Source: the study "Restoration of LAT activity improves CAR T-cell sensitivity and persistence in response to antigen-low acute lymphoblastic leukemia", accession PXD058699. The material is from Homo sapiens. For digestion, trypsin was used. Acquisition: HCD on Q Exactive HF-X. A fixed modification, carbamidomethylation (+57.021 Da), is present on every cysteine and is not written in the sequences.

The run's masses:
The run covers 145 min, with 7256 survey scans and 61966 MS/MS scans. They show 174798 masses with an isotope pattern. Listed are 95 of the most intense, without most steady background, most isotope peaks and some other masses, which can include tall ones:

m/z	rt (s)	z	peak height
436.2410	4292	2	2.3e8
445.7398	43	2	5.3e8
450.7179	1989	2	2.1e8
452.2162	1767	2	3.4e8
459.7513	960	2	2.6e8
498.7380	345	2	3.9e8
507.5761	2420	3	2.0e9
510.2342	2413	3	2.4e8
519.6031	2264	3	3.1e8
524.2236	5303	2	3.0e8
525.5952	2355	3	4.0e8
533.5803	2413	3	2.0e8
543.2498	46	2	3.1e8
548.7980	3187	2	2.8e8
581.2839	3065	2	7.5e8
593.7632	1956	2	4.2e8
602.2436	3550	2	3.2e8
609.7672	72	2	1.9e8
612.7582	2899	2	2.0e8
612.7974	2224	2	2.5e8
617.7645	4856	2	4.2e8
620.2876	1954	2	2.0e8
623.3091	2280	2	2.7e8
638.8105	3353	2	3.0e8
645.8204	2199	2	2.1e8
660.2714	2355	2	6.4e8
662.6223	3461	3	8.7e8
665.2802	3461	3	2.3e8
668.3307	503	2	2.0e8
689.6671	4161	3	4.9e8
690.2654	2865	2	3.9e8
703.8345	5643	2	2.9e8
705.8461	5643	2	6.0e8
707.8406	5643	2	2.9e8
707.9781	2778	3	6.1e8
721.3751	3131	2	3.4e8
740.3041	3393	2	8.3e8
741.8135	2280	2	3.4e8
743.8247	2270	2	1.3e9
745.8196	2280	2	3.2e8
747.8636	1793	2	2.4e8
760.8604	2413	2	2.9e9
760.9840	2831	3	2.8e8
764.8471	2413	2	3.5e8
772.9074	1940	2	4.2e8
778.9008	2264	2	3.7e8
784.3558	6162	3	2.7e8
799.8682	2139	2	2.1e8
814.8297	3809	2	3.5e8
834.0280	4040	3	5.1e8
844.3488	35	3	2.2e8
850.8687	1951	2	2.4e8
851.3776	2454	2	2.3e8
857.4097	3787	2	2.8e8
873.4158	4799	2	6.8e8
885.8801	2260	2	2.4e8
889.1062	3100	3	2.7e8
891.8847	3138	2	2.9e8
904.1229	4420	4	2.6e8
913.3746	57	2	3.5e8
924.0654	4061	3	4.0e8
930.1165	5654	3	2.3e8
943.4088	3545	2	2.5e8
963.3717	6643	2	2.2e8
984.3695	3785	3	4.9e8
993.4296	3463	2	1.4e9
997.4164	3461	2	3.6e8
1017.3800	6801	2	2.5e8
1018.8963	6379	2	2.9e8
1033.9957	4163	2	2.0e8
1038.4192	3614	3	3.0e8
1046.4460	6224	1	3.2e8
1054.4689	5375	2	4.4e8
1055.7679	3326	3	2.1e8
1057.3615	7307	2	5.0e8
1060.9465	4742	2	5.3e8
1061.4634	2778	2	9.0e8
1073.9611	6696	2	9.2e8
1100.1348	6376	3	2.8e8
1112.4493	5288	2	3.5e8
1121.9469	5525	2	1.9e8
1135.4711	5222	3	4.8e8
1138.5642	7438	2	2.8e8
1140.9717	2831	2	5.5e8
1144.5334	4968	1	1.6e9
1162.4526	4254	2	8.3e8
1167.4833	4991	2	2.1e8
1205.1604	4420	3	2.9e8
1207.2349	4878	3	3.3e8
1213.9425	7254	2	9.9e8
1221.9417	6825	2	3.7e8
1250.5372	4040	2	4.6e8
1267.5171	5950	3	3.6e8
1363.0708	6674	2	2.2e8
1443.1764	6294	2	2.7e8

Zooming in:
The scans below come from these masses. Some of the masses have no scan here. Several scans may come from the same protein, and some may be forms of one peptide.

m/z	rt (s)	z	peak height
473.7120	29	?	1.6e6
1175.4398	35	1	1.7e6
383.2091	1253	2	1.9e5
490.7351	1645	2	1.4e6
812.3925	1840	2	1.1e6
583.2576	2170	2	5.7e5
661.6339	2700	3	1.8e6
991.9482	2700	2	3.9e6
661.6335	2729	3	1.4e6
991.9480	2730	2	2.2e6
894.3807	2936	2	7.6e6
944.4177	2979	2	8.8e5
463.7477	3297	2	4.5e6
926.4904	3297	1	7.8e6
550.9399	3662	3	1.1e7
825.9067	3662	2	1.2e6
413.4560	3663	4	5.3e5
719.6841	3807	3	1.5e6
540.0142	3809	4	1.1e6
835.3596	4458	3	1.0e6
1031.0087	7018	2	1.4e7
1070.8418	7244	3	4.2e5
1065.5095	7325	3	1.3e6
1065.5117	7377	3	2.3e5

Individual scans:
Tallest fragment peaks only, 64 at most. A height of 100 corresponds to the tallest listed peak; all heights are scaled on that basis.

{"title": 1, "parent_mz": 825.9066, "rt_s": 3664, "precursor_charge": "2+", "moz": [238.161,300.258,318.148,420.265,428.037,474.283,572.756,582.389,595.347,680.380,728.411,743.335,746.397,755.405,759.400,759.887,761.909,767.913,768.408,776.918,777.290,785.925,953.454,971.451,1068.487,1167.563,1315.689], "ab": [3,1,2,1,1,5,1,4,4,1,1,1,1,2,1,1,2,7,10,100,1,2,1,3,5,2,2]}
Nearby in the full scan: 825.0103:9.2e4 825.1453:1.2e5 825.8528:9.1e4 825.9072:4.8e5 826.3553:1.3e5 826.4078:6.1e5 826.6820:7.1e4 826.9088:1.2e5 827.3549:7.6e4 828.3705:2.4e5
Annotated peaks: 238.16 y2 +GR[Label:13C(6)], 743.34 b6, 971.45 b8 +LD, 420.27 y4-H3PO4, 582.39 y5-H3PO4, 474.28 y8-H3PO4++, 595.35 y10-H3PO4++, 953.45 b8-H2O, 1315.69 b11-H3PO4, 776.92 precursor-H3PO4++
Plausible peptides: {"FSELEHLDR[Label:13C(6)]LS[Phospho]GR[Label:13C(6)]": "99%"}

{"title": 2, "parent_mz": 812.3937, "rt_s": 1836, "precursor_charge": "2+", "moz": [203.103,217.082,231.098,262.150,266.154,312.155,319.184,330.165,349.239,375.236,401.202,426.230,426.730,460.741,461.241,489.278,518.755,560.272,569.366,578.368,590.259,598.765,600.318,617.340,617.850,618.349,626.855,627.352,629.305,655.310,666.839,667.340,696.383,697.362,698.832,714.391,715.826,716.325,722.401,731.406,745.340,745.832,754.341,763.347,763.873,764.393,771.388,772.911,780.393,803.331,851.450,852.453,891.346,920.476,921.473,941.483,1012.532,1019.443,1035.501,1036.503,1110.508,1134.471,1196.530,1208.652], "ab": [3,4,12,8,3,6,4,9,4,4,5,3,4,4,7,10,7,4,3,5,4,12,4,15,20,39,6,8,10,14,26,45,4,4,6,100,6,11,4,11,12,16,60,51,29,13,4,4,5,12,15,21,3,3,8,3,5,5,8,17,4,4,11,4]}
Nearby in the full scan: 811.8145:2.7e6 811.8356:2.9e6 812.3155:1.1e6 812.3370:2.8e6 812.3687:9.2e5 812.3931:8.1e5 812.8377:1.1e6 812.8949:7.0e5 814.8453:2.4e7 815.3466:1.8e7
Annotated peaks: 349.24 y3 +PTK[Label:2H(4)], 1110.51 y9, 697.36 y12++ +VAL, 231.10 b2 +TE, 330.17 b3 +V, 401.20 b4 +A, 941.48 y8-H3PO4, 1012.53 y9-H3PO4, 312.16 b3-H2O, 203.10 a2, 780.39 precursor-CH4SO++
Plausible peptides: {"TEVALAK[Label:2H(4)]DM[Oxidation]ES[Phospho]PTK[Label:2H(4)]": "40%"}

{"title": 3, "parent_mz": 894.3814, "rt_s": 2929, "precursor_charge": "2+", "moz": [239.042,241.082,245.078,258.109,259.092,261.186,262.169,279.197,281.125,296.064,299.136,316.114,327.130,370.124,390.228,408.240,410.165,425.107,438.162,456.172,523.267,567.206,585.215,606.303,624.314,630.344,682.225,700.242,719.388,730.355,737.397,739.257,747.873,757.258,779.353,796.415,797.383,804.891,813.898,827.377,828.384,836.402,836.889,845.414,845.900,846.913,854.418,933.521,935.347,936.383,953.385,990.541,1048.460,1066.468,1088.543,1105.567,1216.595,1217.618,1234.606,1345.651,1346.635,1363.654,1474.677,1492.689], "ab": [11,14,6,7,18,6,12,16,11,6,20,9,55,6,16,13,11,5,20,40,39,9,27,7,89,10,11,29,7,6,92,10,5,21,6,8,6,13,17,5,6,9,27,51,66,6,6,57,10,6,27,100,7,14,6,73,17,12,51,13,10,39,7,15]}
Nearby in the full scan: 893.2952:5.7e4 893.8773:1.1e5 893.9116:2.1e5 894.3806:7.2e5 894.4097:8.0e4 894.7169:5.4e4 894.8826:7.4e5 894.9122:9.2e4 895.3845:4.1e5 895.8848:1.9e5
Annotated peaks: 279.20 y2 +QK[Label:2H(4)], 408.24 y3 +E, 523.27 y4 +D, 624.31 y5 +T, 737.40 y6 +L, 933.52 y8 +PV, 990.54 y9 +G, 1105.57 y10 +D, 1234.61 y11 +E, 1363.65 y12 +E, 1492.69 y13 +E, 239.04 b2 +S[Phospho]A, 296.06 b3 +G, 425.11 b4 +E, 261.19 y2-H2O, 262.17 y2-NH3, 390.23 y3-H2O, 606.30 y5-H2O, 719.39 y6-H2O, 1088.54 y10-NH3, 1216.60 y11-H2O, 1345.65 y12-H2O, 1346.64 y12-NH3, 1474.68 y13-H2O, 327.13 b4-H3PO4, 456.17 b5-H3PO4, 585.22 b6-H3PO4, 700.24 b7-H3PO4, 757.26 b8-H3PO4, 953.39 b10-H3PO4, 1066.47 b11-H3PO4, 241.08 internal-EE-H2O, 245.08 internal-ED, 258.11 internal-EQ, 259.09 internal-EE, 316.11 internal-GEE
Plausible peptides: {"S[Phospho]AGEEEDGPVLTDEQK[Label:2H(4)]": "99%"}

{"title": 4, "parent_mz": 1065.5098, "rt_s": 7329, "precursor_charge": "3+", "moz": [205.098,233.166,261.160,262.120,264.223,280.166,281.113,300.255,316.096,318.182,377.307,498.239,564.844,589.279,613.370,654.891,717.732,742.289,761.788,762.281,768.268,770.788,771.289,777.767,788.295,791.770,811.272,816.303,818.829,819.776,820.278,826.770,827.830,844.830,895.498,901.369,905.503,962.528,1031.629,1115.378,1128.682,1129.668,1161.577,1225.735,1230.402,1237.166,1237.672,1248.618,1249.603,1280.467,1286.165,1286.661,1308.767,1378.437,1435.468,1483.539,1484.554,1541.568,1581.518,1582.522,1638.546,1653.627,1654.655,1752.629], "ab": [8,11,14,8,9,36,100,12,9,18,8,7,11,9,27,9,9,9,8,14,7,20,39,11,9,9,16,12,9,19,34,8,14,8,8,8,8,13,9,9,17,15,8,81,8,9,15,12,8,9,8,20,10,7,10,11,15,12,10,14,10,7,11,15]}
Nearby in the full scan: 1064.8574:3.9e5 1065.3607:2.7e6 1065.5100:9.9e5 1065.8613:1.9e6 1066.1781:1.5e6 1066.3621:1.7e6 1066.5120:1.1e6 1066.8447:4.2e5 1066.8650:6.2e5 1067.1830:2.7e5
Annotated peaks: 264.22 y2 +IK[Label:2H(4)], 377.31 y3 +L, 1031.63 y9, 1128.68 y10 +P, 564.84 y10++, 1225.74 y11 +P, 613.37 y11++, 905.50 y16++, 1286.17 y23++, 1308.77 y12-H3PO4, 654.89 y12-H3PO4++, 1237.17 y23-H3PO4++, 316.10 b3-H3PO4, 1237.67 y23-H3PO4++ 13C, 1286.66 y23++ 13C
Plausible peptides: {"DMS[Phospho]PLSETEMALGK[Label:2H(4)]DVT[Phospho]PPPETEVVLIK[Label:2H(4)]": "85%"}

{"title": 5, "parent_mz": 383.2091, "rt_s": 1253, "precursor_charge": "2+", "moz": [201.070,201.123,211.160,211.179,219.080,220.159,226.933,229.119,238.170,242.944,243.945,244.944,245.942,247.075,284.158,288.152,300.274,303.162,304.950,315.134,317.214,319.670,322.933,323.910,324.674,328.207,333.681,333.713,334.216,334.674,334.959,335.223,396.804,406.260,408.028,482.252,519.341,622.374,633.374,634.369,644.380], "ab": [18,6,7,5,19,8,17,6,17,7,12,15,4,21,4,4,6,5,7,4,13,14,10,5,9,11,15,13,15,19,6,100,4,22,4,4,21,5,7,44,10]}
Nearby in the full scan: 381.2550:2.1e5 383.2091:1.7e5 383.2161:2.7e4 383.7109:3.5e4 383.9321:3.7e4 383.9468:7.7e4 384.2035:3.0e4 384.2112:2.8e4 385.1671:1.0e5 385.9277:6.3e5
Annotated peaks: 238.17 y2 +SK[Label:2H(4)], 335.22 y3 +P, 406.26 y4 +A, 519.34 y5 +L, 634.37 y6 +D, 247.08 b2 +MD, 220.16 y2-H2O, 317.21 y3-H2O, 219.08 a2, 201.12 internal-DL-CO, 229.12 internal-DL
Plausible peptides: {"MDLAPSK[Label:2H(4)]": "99%"}

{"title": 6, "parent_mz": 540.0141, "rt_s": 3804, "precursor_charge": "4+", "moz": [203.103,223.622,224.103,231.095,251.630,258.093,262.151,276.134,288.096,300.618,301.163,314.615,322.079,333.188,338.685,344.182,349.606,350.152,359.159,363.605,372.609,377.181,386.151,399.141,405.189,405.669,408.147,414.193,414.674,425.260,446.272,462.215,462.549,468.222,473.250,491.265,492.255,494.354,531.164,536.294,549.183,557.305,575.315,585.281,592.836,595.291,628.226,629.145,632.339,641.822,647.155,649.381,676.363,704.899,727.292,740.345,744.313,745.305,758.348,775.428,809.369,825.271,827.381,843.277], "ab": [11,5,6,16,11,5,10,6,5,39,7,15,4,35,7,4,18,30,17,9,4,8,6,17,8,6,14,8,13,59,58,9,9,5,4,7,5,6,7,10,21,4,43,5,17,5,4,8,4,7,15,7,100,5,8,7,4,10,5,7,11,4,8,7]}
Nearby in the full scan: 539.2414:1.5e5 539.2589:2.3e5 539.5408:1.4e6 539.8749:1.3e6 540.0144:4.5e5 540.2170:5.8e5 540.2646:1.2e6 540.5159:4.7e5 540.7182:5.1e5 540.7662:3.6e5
Annotated peaks: 494.35 y4, 585.28 y10++, 641.82 y11++ +L, 276.13 b2 +QF, 377.18 b3 +T, 536.29 y10-H3PO4++, 592.84 y11-H3PO4++, 649.38 y12-H3PO4++, 744.31 b6-H2O
Plausible peptides: {"QFTPCQLLADHANS[Phospho]PNK[Label:2H(4)]K[Label:2H(4)]": "85%"}

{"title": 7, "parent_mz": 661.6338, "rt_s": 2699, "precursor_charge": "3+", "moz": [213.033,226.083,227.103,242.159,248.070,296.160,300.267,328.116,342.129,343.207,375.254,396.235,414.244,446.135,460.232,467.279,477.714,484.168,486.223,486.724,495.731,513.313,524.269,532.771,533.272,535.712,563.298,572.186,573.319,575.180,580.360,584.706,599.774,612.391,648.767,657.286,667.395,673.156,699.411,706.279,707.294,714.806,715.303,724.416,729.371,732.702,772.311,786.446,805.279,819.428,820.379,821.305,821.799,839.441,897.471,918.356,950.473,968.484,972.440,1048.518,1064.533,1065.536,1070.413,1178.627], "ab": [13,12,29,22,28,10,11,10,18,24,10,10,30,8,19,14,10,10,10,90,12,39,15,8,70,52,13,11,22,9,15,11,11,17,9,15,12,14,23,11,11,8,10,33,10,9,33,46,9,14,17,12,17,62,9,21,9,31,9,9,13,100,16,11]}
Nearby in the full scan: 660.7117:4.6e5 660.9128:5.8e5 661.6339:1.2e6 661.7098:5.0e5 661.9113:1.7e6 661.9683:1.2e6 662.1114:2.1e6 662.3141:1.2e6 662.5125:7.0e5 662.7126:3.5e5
Annotated peaks: 467.28 y4, 580.36 y5 +L, 667.40 y6 +S, 724.42 y7 +G, 839.44 y8 +D, 968.48 y9 +E, 1065.54 y10 +P, 533.27 y10++, 1178.63 y11 +I, 248.07 b2 +SC, 673.16 b5 +S[Phospho]EE, 805.28 b6 +K[Label:2H(4)], 918.36 b7 +I, 950.47 y9-H2O, 1048.52 y10-NH3, 524.27 y10-H2O++, 819.43 y15-H3PO4++, 446.14 b4-H3PO4, 575.18 b5-H3PO4, 707.29 b6-H3PO4, 820.38 b7-H3PO4, 342.13 internal-PED, 375.25 internal-EK[Label:2H(4)]I
Plausible peptides: {"SCS[Phospho]EEK[Label:2H(4)]IPEDGSLNTTK[Label:2H(4)]": "98%"}

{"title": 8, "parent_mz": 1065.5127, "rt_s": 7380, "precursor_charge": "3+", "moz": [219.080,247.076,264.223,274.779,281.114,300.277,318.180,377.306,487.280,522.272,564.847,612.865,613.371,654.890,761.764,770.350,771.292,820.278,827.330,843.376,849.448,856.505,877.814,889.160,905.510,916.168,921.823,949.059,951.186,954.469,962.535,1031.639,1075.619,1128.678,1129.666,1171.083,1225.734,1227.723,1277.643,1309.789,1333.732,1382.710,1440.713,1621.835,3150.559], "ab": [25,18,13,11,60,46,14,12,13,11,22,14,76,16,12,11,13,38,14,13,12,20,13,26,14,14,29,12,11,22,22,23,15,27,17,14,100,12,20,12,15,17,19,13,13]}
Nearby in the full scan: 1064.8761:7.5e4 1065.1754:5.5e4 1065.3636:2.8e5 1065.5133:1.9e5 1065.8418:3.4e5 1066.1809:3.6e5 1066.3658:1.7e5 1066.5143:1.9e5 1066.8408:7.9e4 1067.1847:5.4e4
The same precursor as scan 4. Shared peaks include that scan's y2, y3, y9, y10, y10++, y11, y11++ and y16++.
Annotated peaks: 264.22 y2 +IK[Label:2H(4)], 377.31 y3 +L, 1031.64 y9, 1128.68 y10 +P, 564.85 y10++, 1225.73 y11 +P, 613.37 y11++, 905.51 y16++, 247.08 b2 +DM, 654.89 y12-H3PO4++, 856.51 y16-H3PO4++, 1277.64 y23-NH3++, 1382.71 y25-NH3++, 219.08 a2
Plausible peptides: {"DMS[Phospho]PLSETEMALGK[Label:2H(4)]DVT[Phospho]PPPETEVVLIK[Label:2H(4)]": "60%", "DMSPLS[Phospho]ETEMALGK[Label:2H(4)]DVT[Phospho]PPPETEVVLIK[Label:2H(4)]": "20%", "DMSPLSET[Phospho]EMALGK[Label:2H(4)]DVT[Phospho]PPPETEVVLIK[Label:2H(4)]": "5%"}

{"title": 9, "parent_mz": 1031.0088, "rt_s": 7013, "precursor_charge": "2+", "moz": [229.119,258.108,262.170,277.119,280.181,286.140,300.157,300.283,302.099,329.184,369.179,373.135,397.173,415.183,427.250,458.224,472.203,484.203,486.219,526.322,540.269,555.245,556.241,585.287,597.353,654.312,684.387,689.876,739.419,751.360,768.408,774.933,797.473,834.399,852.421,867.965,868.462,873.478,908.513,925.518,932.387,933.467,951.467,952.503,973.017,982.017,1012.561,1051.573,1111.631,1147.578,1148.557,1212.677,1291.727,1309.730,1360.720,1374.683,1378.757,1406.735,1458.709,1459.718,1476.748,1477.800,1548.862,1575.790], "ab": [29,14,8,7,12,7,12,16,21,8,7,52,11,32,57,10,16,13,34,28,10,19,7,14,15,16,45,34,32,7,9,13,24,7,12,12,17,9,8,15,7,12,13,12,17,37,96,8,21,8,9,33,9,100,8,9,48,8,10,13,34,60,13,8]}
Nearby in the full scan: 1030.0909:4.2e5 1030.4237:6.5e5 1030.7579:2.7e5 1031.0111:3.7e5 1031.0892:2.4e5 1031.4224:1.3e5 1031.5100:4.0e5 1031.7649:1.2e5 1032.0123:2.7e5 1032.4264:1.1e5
Annotated peaks: 280.18 y2 +EK[Label:2H(4)], 427.25 y3 +F, 526.32 y4 +V, 597.35 y5 +A, 684.39 y6 +S, 797.47 y7 +L, 925.52 y8 +Q, 1012.56 y9 +S, 1111.63 y10 +V, 1212.68 y11 +T, 1309.73 y12 +P, 1575.79 y14 +VS[Phospho], 229.12 b2 +LD, 300.16 b3 +A, 415.18 b4 +D, 486.22 b5 +A, 585.29 b6 +V, 262.17 y2-H2O, 908.51 y8-NH3, 1291.73 y12-H2O, 1378.76 y13-H3PO4, 1458.71 y13-H2O, 1459.72 y13-NH3, 689.88 y13-H3PO4++, 739.42 y14-H3PO4++, 1548.86 y15-H3PO4, 774.93 y15-H3PO4++, 867.97 y17-H3PO4++, 397.17 b4-H2O, 654.31 b7-H3PO4, 751.36 b8-H3PO4, 852.42 b9-H3PO4, 932.39 b9-H2O, 458.22 a5, 982.02 precursor-H3PO4++, 258.11 internal-ADA, 277.12 internal-FE, 286.14 internal-DAV, 302.10 internal-DAD, 329.18 internal-SQL, 373.14 internal-DADA, 868.46 y17-H3PO4++ 13C
Plausible peptides: {"LDADAVS[Phospho]PTVSQLSAVFEK[Label:2H(4)]": "99%"}

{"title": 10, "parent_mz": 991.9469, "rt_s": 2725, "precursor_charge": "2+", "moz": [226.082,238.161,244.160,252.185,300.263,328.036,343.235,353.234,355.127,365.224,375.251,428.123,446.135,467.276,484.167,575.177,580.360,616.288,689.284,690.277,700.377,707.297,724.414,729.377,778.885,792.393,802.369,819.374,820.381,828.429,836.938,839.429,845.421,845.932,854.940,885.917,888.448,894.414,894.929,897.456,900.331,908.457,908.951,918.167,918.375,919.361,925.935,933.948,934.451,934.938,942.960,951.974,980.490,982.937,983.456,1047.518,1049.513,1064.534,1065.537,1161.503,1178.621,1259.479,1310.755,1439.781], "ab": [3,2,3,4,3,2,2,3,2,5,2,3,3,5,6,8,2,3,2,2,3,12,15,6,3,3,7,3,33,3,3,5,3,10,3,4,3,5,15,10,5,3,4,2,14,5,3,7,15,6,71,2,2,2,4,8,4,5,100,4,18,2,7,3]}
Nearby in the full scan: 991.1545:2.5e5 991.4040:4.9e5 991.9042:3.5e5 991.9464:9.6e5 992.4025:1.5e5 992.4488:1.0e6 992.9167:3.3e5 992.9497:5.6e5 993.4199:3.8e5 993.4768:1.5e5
Same neutral mass as scan 7, in a different charge state and at about the same time. A modification may sit on another residue here, which would move the fragments between the two sites. Shared peaks include that scan's y4, y5, y7, y10 and y11.
Annotated peaks: 252.19 y2 +TK[Label:2H(4)], 353.23 y3 +T, 467.28 y4 +N, 580.36 y5 +L, 724.41 y7 +GS, 1065.54 y10 +PED, 1178.62 y11 +I, 1439.78 y13 +EK[Label:2H(4)], 828.43 y15++ +SE, 908.46 y16++ +C, 328.04 b2 +S[Phospho]C, 1259.48 b10, 1047.52 y10-H2O, 446.14 b4-H3PO4, 575.18 b5-H3PO4, 707.30 b6-H3PO4, 820.38 b7-H3PO4, 1161.50 b10-H3PO4, 942.96 precursor-H3PO4++, 982.94 precursor-H2O++, 375.25 internal-EK[Label:2H(4)]I, 908.95 y16++ 13C
Plausible peptides: {"S[Phospho]CSEEK[Label:2H(4)]IPEDGSLNTTK[Label:2H(4)]": "99%"}

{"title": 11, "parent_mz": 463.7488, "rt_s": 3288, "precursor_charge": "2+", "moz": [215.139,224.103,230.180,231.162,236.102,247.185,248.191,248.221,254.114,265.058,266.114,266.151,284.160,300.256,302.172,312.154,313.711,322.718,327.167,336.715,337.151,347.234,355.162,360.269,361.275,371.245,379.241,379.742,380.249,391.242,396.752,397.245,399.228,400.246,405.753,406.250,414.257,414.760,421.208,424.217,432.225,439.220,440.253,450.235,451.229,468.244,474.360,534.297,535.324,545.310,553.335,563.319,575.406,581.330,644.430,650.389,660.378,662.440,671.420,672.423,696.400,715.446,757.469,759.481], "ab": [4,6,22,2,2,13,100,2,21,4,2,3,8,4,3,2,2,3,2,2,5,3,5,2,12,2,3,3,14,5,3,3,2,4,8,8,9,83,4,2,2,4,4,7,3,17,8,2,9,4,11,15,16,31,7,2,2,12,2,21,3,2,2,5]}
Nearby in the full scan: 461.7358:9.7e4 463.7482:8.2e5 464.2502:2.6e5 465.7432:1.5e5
Annotated peaks: 248.19 y2 +PK[Label:2H(4)], 361.28 y3 +L, 474.36 y4 +L, 575.41 y5 +T, 662.44 y6 +S, 380.25 y7++ +P, 265.06 b2 +S[Phospho]P, 230.18 y2-H2O, 231.16 y2-NH3, 644.43 y6-H2O, 322.72 y6-H2O++, 371.25 y7-H2O++, 254.11 b3-H3PO4, 355.16 b4-H3PO4, 468.24 b5-H3PO4, 581.33 b6-H3PO4, 414.76 precursor-H3PO4++, 215.14 internal-TL, 284.16 internal-STL-H2O, 302.17 internal-STL
Plausible peptides: {"S[Phospho]PSTLLPK[Label:2H(4)]": "99%"}

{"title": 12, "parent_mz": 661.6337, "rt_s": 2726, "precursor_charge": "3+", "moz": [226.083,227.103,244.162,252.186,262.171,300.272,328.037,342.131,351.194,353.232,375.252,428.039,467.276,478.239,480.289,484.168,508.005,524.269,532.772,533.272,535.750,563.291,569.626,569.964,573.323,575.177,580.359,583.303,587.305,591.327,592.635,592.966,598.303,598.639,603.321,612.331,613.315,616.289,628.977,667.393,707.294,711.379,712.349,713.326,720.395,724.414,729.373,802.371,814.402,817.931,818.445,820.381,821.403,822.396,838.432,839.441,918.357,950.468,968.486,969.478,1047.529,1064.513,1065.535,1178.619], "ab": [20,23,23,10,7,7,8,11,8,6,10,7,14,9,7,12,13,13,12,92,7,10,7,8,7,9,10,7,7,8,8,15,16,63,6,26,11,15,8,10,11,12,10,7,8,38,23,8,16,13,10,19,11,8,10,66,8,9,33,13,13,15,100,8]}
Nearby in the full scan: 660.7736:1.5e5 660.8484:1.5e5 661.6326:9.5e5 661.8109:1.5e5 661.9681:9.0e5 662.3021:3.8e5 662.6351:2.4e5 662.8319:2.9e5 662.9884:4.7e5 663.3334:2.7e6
Same neutral mass as scan 10, in a different charge state and at about the same time. Shared peaks include that scan's b2, y2, y3, y4, y5, y7, y10 and y11.
Annotated peaks: 252.19 y2 +TK[Label:2H(4)], 353.23 y3 +T, 467.28 y4 +N, 580.36 y5 +L, 667.39 y6 +S, 724.41 y7 +G, 839.44 y8 +D, 968.49 y9 +E, 1065.54 y10 +P, 533.27 y10++, 1178.62 y11 +I, 720.40 y13++ +EK[Label:2H(4)], 328.04 b2 +S[Phospho]C, 918.36 b7, 950.47 y9-H2O, 1047.53 y10-H2O, 524.27 y10-H2O++, 575.18 b5-H3PO4, 707.29 b6-H3PO4, 820.38 b7-H3PO4, 628.98 precursor-H3PO4+++, 227.10 internal-PE, 262.17 internal-EK[Label:2H(4)], 342.13 internal-PED, 375.25 internal-EK[Label:2H(4)]I
Plausible peptides: {"S[Phospho]CSEEK[Label:2H(4)]IPEDGSLNTTK[Label:2H(4)]": "85%", "SCS[Phospho]EEK[Label:2H(4)]IPEDGSLNTTK[Label:2H(4)]": "10%"}

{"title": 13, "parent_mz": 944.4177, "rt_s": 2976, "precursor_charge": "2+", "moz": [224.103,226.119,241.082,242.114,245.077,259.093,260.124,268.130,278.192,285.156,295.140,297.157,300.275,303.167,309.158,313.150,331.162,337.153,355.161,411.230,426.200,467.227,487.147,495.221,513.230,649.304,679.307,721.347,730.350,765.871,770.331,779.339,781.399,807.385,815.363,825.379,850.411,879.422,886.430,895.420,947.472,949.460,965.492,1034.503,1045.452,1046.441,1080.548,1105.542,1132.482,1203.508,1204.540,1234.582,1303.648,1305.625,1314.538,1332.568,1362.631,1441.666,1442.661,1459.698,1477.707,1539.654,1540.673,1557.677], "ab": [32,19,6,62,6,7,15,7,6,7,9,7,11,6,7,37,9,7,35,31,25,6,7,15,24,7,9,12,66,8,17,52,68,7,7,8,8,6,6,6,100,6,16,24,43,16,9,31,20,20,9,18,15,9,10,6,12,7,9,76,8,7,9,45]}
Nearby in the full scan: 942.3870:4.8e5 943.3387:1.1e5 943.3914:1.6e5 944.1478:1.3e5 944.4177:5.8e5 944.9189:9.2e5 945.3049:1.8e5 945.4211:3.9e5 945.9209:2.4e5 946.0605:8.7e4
Annotated peaks: 411.23 y3 +TER[Label:13C(6)], 781.40 y6 +PCI, 1045.45 y8 +PS[Phospho], 1132.48 y9 +S, 1203.51 y10 +A, 1332.57 y11 +E, 1557.68 y14 +PGA, 779.34 y14++, 260.12 b3 +AST, 331.16 b4 +A, 850.41 y7-H3PO4, 947.47 y8-H3PO4, 1034.50 y9-H3PO4, 1105.54 y10-H3PO4, 1234.58 y11-H3PO4, 1305.63 y12-H3PO4, 1362.63 y13-H3PO4, 1459.70 y14-H3PO4, 1539.65 y14-H2O, 730.35 y14-H3PO4++, 770.33 y14-H2O++, 765.87 y15-H3PO4++, 242.11 b3-H2O, 313.15 b4-H2O, 467.23 b6-H2O, 825.38 b10-H2O, 303.17 a4, 226.12 internal-APG, 297.16 internal-APGA, 355.16 internal-PGAE, 426.20 internal-PGAEA, 513.23 internal-PGAEAS
Plausible peptides: {"ASTAPGAEASPS[Phospho]PCITER[Label:13C(6)]": "99%"}

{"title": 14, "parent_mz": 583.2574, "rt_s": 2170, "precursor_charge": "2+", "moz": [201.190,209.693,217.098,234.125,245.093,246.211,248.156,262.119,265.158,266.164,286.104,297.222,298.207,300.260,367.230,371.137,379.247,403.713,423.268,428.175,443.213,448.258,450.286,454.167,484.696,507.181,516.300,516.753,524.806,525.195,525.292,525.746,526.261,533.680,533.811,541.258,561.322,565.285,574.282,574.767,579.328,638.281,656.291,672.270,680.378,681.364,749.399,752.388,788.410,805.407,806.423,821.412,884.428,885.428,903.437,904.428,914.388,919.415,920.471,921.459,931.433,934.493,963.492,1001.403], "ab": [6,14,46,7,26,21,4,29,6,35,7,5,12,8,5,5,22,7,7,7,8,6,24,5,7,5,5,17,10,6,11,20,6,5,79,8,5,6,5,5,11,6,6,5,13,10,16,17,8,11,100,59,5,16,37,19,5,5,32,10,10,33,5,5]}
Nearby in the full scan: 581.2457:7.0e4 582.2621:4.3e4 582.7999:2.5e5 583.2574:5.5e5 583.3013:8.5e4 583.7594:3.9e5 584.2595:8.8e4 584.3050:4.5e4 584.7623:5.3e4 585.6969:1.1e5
Annotated peaks: 266.16 y2 +DK[Label:2H(4)], 379.25 y3 +L, 450.29 y4 +A, 579.33 y5 +E, 680.38 y6 +T, 262.12 b2 +FN, 248.16 y2-H2O, 561.32 y5-H2O, 749.40 y7-H3PO4, 806.42 y8-H3PO4, 403.71 y8-H3PO4++, 1001.40 y9-NH3, 245.09 b2-NH3, 234.13 a2
Plausible peptides: {"FNGS[Phospho]TEALDK[Label:2H(4)]": "98%"}

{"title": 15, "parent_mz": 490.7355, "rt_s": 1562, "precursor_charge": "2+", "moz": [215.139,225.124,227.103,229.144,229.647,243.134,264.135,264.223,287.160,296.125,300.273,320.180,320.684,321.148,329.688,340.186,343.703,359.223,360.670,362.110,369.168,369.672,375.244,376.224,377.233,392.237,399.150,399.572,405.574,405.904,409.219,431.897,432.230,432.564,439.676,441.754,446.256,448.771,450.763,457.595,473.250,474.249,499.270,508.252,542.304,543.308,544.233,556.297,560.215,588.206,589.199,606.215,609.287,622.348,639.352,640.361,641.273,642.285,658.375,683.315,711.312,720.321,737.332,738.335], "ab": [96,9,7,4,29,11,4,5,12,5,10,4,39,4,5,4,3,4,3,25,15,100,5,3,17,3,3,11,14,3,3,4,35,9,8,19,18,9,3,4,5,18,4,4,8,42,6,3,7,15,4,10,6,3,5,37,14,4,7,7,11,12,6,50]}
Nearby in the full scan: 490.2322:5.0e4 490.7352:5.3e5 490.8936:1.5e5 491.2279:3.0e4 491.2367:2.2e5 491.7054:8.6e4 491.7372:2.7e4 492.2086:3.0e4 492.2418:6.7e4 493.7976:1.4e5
Annotated peaks: 377.23 y3 +PEK[Label:2H(4)], 544.23 y4 +S[Phospho], 321.15 y5++ +P, 738.34 y6 +P, 369.67 y6++, 243.13 b2 +EL, 340.19 b3 +P, 359.22 y3-H2O, 446.26 y4-H3PO4, 543.31 y5-H3PO4, 640.36 y6-H3PO4, 720.32 y6-H2O, 320.68 y6-H3PO4++, 360.67 y6-H2O++, 225.12 b2-H2O, 215.14 a2, 441.75 precursor-H3PO4++, 227.10 internal-PE, 362.11 internal-PPS[Phospho], 588.21 internal-PPS[Phospho]PE
Plausible peptides: {"ELPPS[Phospho]PEK[Label:2H(4)]": "98%"}

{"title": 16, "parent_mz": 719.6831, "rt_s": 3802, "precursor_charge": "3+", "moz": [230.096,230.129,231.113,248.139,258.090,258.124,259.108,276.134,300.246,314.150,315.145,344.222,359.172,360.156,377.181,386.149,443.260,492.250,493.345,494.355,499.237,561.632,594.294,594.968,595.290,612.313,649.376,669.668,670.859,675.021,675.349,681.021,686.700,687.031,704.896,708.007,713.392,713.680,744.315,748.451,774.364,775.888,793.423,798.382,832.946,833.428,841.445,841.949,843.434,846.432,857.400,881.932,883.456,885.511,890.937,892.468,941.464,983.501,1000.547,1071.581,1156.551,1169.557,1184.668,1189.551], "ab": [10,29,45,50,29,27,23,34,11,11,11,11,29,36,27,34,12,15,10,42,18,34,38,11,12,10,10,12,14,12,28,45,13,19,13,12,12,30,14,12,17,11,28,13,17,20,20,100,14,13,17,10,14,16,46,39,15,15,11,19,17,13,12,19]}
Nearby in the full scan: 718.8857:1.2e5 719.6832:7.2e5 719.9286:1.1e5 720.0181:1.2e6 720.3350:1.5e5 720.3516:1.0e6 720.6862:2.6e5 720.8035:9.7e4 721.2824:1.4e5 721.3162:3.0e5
Same neutral mass as scan 6, at another charge and at about the same time. The peaks in common include that scan's b2, b3 and y4.
Annotated peaks: 494.36 y4, 846.43 y7 +ANS[Phospho], 983.50 y8 +H, 492.25 y8++, 1169.56 y10 +AD, 890.94 y15++, 594.29 y15+++, 941.46 y16++ +T, 276.13 b2 +QF, 377.18 b3 +T, 748.45 y7-H3PO4, 885.51 y8-H3PO4, 443.26 y8-H3PO4++, 1000.55 y9-H3PO4, 1071.58 y10-H3PO4, 1184.67 y11-H3PO4, 649.38 y12-H3PO4++, 793.42 y14-H3PO4++, 841.95 y15-H3PO4++, 881.93 y15-H2O++, 892.47 y16-H3PO4++, 258.12 b2-H2O, 259.11 b2-NH3, 359.17 b3-H2O, 360.16 b3-NH3, 744.32 b6-H2O, 857.40 b7-H2O, 1156.55 b10-H2O, 248.14 a2, 687.03 precursor-H3PO4+++, 713.68 precursor-H2O+++, 230.10 internal-PC-CO, 258.09 internal-PC, 344.22 internal-PNK[Label:2H(4)], 386.15 internal-PCQ, 499.24 internal-PCQL
Plausible peptides: {"QFTPCQLLADHANS[Phospho]PNK[Label:2H(4)]K[Label:2H(4)]": "99%"}

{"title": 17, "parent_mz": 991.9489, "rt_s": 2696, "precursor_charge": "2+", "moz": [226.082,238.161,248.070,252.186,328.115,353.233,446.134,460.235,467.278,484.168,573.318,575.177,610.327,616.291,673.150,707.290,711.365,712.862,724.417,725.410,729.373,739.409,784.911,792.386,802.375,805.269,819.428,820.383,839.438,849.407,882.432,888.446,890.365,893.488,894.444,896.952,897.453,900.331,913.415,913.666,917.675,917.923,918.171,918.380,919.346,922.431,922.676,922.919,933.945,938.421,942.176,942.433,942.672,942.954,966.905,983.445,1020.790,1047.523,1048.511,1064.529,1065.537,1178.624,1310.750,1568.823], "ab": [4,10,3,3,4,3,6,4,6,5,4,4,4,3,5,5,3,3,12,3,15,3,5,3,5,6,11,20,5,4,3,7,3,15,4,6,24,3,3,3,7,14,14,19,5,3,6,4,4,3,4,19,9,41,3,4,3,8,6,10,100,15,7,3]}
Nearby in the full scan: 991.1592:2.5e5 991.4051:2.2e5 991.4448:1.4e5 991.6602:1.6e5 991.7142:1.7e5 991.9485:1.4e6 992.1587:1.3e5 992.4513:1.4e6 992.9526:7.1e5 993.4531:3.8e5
Same neutral mass as scan 7, at another charge and at about the same time. Recurring here: that scan's b2, b5, b6, y4, y7, y8, y10 and y11.
Annotated peaks: 252.19 y2 +TK[Label:2H(4)], 353.23 y3 +T, 467.28 y4 +N, 724.42 y7 +GSL, 839.44 y8 +D, 1065.54 y10 +PE, 1178.62 y11 +I, 1310.75 y12 +K[Label:2H(4)], 1568.82 y14 +EE, 784.91 y14++, 248.07 b2 +SC, 673.15 b5 +S[Phospho]EE, 805.27 b6 +K[Label:2H(4)], 1047.52 y10-H2O, 1048.51 y10-NH3, 819.43 y15-H3PO4++, 446.13 b4-H3PO4, 575.18 b5-H3PO4, 707.29 b6-H3PO4, 820.38 b7-H3PO4, 900.33 b7-H2O, 942.95 precursor-H3PO4++, 983.45 precursor-NH3++
Plausible peptides: {"SCS[Phospho]EEK[Label:2H(4)]IPEDGSLNTTK[Label:2H(4)]": "95%"}

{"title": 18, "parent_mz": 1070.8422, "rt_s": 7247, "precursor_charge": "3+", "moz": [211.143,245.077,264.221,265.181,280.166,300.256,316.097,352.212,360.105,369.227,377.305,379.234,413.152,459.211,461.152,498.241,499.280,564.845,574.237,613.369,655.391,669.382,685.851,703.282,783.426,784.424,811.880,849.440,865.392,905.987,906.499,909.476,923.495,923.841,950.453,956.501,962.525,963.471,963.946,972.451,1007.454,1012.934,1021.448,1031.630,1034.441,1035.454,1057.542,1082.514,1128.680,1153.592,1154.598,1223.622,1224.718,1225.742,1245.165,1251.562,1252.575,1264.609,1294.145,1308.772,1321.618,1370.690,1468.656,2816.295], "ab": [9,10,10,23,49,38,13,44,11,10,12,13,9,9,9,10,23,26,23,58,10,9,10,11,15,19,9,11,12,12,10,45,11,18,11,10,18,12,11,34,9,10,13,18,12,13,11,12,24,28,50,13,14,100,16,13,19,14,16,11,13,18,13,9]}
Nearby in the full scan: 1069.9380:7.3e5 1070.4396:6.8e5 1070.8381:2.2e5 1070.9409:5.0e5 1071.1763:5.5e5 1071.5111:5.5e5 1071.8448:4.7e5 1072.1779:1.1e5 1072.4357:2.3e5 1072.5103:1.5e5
Compared with scan 4, the neutral mass is about 16.00 Da heavier. Recurring here: that scan's y2, y3, y9, y10, y10++, y11 and y11++. Moved by the same mass, divided by the ion's charge: scan 4's y23++ to 1294.15.
Annotated peaks: 264.22 y2 +IK[Label:2H(4)], 377.31 y3 +L, 1031.63 y9, 1128.68 y10 +P, 564.85 y10++, 1225.74 y11 +P, 613.37 y11++, 1294.15 y23++, 1308.77 y12-H3PO4, 1245.17 y23-H3PO4++, 316.10 b3-H3PO4, 413.15 b4-H3PO4, 459.21 internal-ETEV
Plausible peptides: {"DMS[Phospho]PLSETEM[Oxidation]ALGK[Label:2H(4)]DVT[Phospho]PPPETEVVLIK[Label:2H(4)]": "50%", "DMS[Phospho]PLS[Phospho]ETEM[Oxidation]ALGK[Label:2H(4)]DVTPPPETEVVLIK[Label:2H(4)]": "20%", "DMS[Phospho]PLSET[Phospho]EM[Oxidation]ALGK[Label:2H(4)]DVTPPPETEVVLIK[Label:2H(4)]": "15%"}

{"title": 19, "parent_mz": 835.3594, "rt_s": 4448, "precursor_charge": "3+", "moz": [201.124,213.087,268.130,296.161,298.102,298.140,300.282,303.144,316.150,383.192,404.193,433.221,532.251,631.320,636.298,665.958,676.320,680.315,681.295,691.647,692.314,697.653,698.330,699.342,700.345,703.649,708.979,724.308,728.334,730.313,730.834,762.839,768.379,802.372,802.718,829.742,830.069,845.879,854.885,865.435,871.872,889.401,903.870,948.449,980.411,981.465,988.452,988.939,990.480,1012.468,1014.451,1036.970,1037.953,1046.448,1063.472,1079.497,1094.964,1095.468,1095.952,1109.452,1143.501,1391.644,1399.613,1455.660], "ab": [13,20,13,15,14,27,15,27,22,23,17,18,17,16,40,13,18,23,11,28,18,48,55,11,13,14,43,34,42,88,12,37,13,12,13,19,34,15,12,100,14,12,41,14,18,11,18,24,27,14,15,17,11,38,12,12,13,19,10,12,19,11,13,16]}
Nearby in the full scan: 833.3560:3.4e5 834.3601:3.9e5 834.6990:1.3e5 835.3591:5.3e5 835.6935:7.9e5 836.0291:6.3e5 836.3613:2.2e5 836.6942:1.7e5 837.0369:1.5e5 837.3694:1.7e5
Annotated peaks: 303.14 y2 +HF, 404.19 y3 +T, 532.25 y4 +Q, 631.32 y5 +V, 768.38 y6 +H, 865.44 y7 +P, 433.22 y7++, 1012.47 y8 +M[Oxidation], 1143.50 y9 +M, 1455.66 y12 +PSQ, 728.33 y12++, 903.87 y15++ +PSS[Phospho], 1046.45 y18++ +PTS, 1094.96 y19++ +P, 730.31 y19+++, 201.12 b2 +LS, 316.15 b3 +D, 698.33 b7, 762.84 y13-H3PO4++, 854.89 y15-H3PO4++, 871.87 y15-CH4SO++, 298.14 b3-H2O, 213.09 internal-DP, 296.16 internal-PPT, 383.19 internal-PPTS, 1095.47 y19++ 13C
Plausible peptides: {"LSDPPTSPSS[Phospho]PSQMM[Oxidation]PHVQTHF": "95%"}

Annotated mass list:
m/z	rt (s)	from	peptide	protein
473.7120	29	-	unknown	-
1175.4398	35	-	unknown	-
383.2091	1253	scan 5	MDLAPSK[Label:2H(4)]	MAP4
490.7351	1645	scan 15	ELPPS[Phospho]PEK[Label:2H(4)]	MAP4
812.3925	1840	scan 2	TEVALAK[Label:2H(4)]DM[Oxidation]ES[Phospho]PTK[Label:2H(4)] (only a guess)	MAP4, if the peptide is right
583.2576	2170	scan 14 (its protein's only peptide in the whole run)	FNGS[Phospho]TEALDK[Label:2H(4)]	PPP1R9B (rests on one peptide)
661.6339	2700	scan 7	SCS[Phospho]EEK[Label:2H(4)]IPEDGSLNTTK[Label:2H(4)]	TGFBR2
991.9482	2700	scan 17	SCS[Phospho]EEK[Label:2H(4)]IPEDGSLNTTK[Label:2H(4)]	TGFBR2
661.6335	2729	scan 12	S[Phospho]CSEEK[Label:2H(4)]IPEDGSLNTTK[Label:2H(4)] (site uncertain)	TGFBR2
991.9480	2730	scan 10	S[Phospho]CSEEK[Label:2H(4)]IPEDGSLNTTK[Label:2H(4)]	TGFBR2
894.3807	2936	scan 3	S[Phospho]AGEEEDGPVLTDEQK[Label:2H(4)]	ARL6IP4
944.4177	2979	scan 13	ASTAPGAEASPS[Phospho]PCITER[Label:13C(6)]	ARL6IP4
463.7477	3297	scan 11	S[Phospho]PSTLLPK[Label:2H(4)]	MAP4
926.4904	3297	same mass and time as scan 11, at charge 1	S[Phospho]PSTLLPK[Label:2H(4)]	MAP4
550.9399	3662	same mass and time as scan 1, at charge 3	FSELEHLDR[Label:13C(6)]LS[Phospho]GR[Label:13C(6)]	TGFBR2
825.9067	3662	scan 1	FSELEHLDR[Label:13C(6)]LS[Phospho]GR[Label:13C(6)]	TGFBR2
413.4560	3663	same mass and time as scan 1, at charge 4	FSELEHLDR[Label:13C(6)]LS[Phospho]GR[Label:13C(6)]	TGFBR2
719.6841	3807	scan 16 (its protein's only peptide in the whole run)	QFTPCQLLADHANS[Phospho]PNK[Label:2H(4)]K[Label:2H(4)]	HADHA (rests on one peptide)
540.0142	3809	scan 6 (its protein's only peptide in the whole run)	QFTPCQLLADHANS[Phospho]PNK[Label:2H(4)]K[Label:2H(4)]	HADHA (rests on one peptide)
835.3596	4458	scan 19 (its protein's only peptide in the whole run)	LSDPPTSPSS[Phospho]PSQMM[Oxidation]PHVQTHF	MTM1 (rests on one peptide)
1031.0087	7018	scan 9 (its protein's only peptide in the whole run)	LDADAVS[Phospho]PTVSQLSAVFEK[Label:2H(4)]	PPP1R9B (rests on one peptide)
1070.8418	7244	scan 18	DMS[Phospho]PLSETEM[Oxidation]ALGK[Label:2H(4)]DVT[Phospho]PPPETEVVLIK[Label:2H(4)] (site uncertain)	MAP4
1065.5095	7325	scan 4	DMS[Phospho]PLSETEMALGK[Label:2H(4)]DVT[Phospho]PPPETEVVLIK[Label:2H(4)]	MAP4
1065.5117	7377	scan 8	DMS[Phospho]PLSETEMALGK[Label:2H(4)]DVT[Phospho]PPPETEVVLIK[Label:2H(4)] (site uncertain)	MAP4

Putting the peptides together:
- Scans 1, 7, 10, 12 and 17: 2 peptides of TGF-beta receptor type-2 (TGFBR2, P37173). These scans cover residues 538-567 of its 567 residues.
- Scans 3 and 13: 2 peptides of ADP-ribosylation factor-like protein 6-interacting protein 4 (ARL6IP4, Q66PJ3). These scans cover residues 46-63 and 148-163 of its 237 residues.
- Scans 4, 5, 8, 11, 15 and 18: 4 peptides of Microtubule-associated protein 4 (MAP4, P27816). These scans cover residues 362-368, 505-532, 692-699 and 825-832 of its 1152 residues. Scan 2 may belong here too.
- Scans 9 and 14: 2 peptides of Neurabin-2 (PPP1R9B, Q96SB3). These scans cover residues 189-217 of its 817 residues.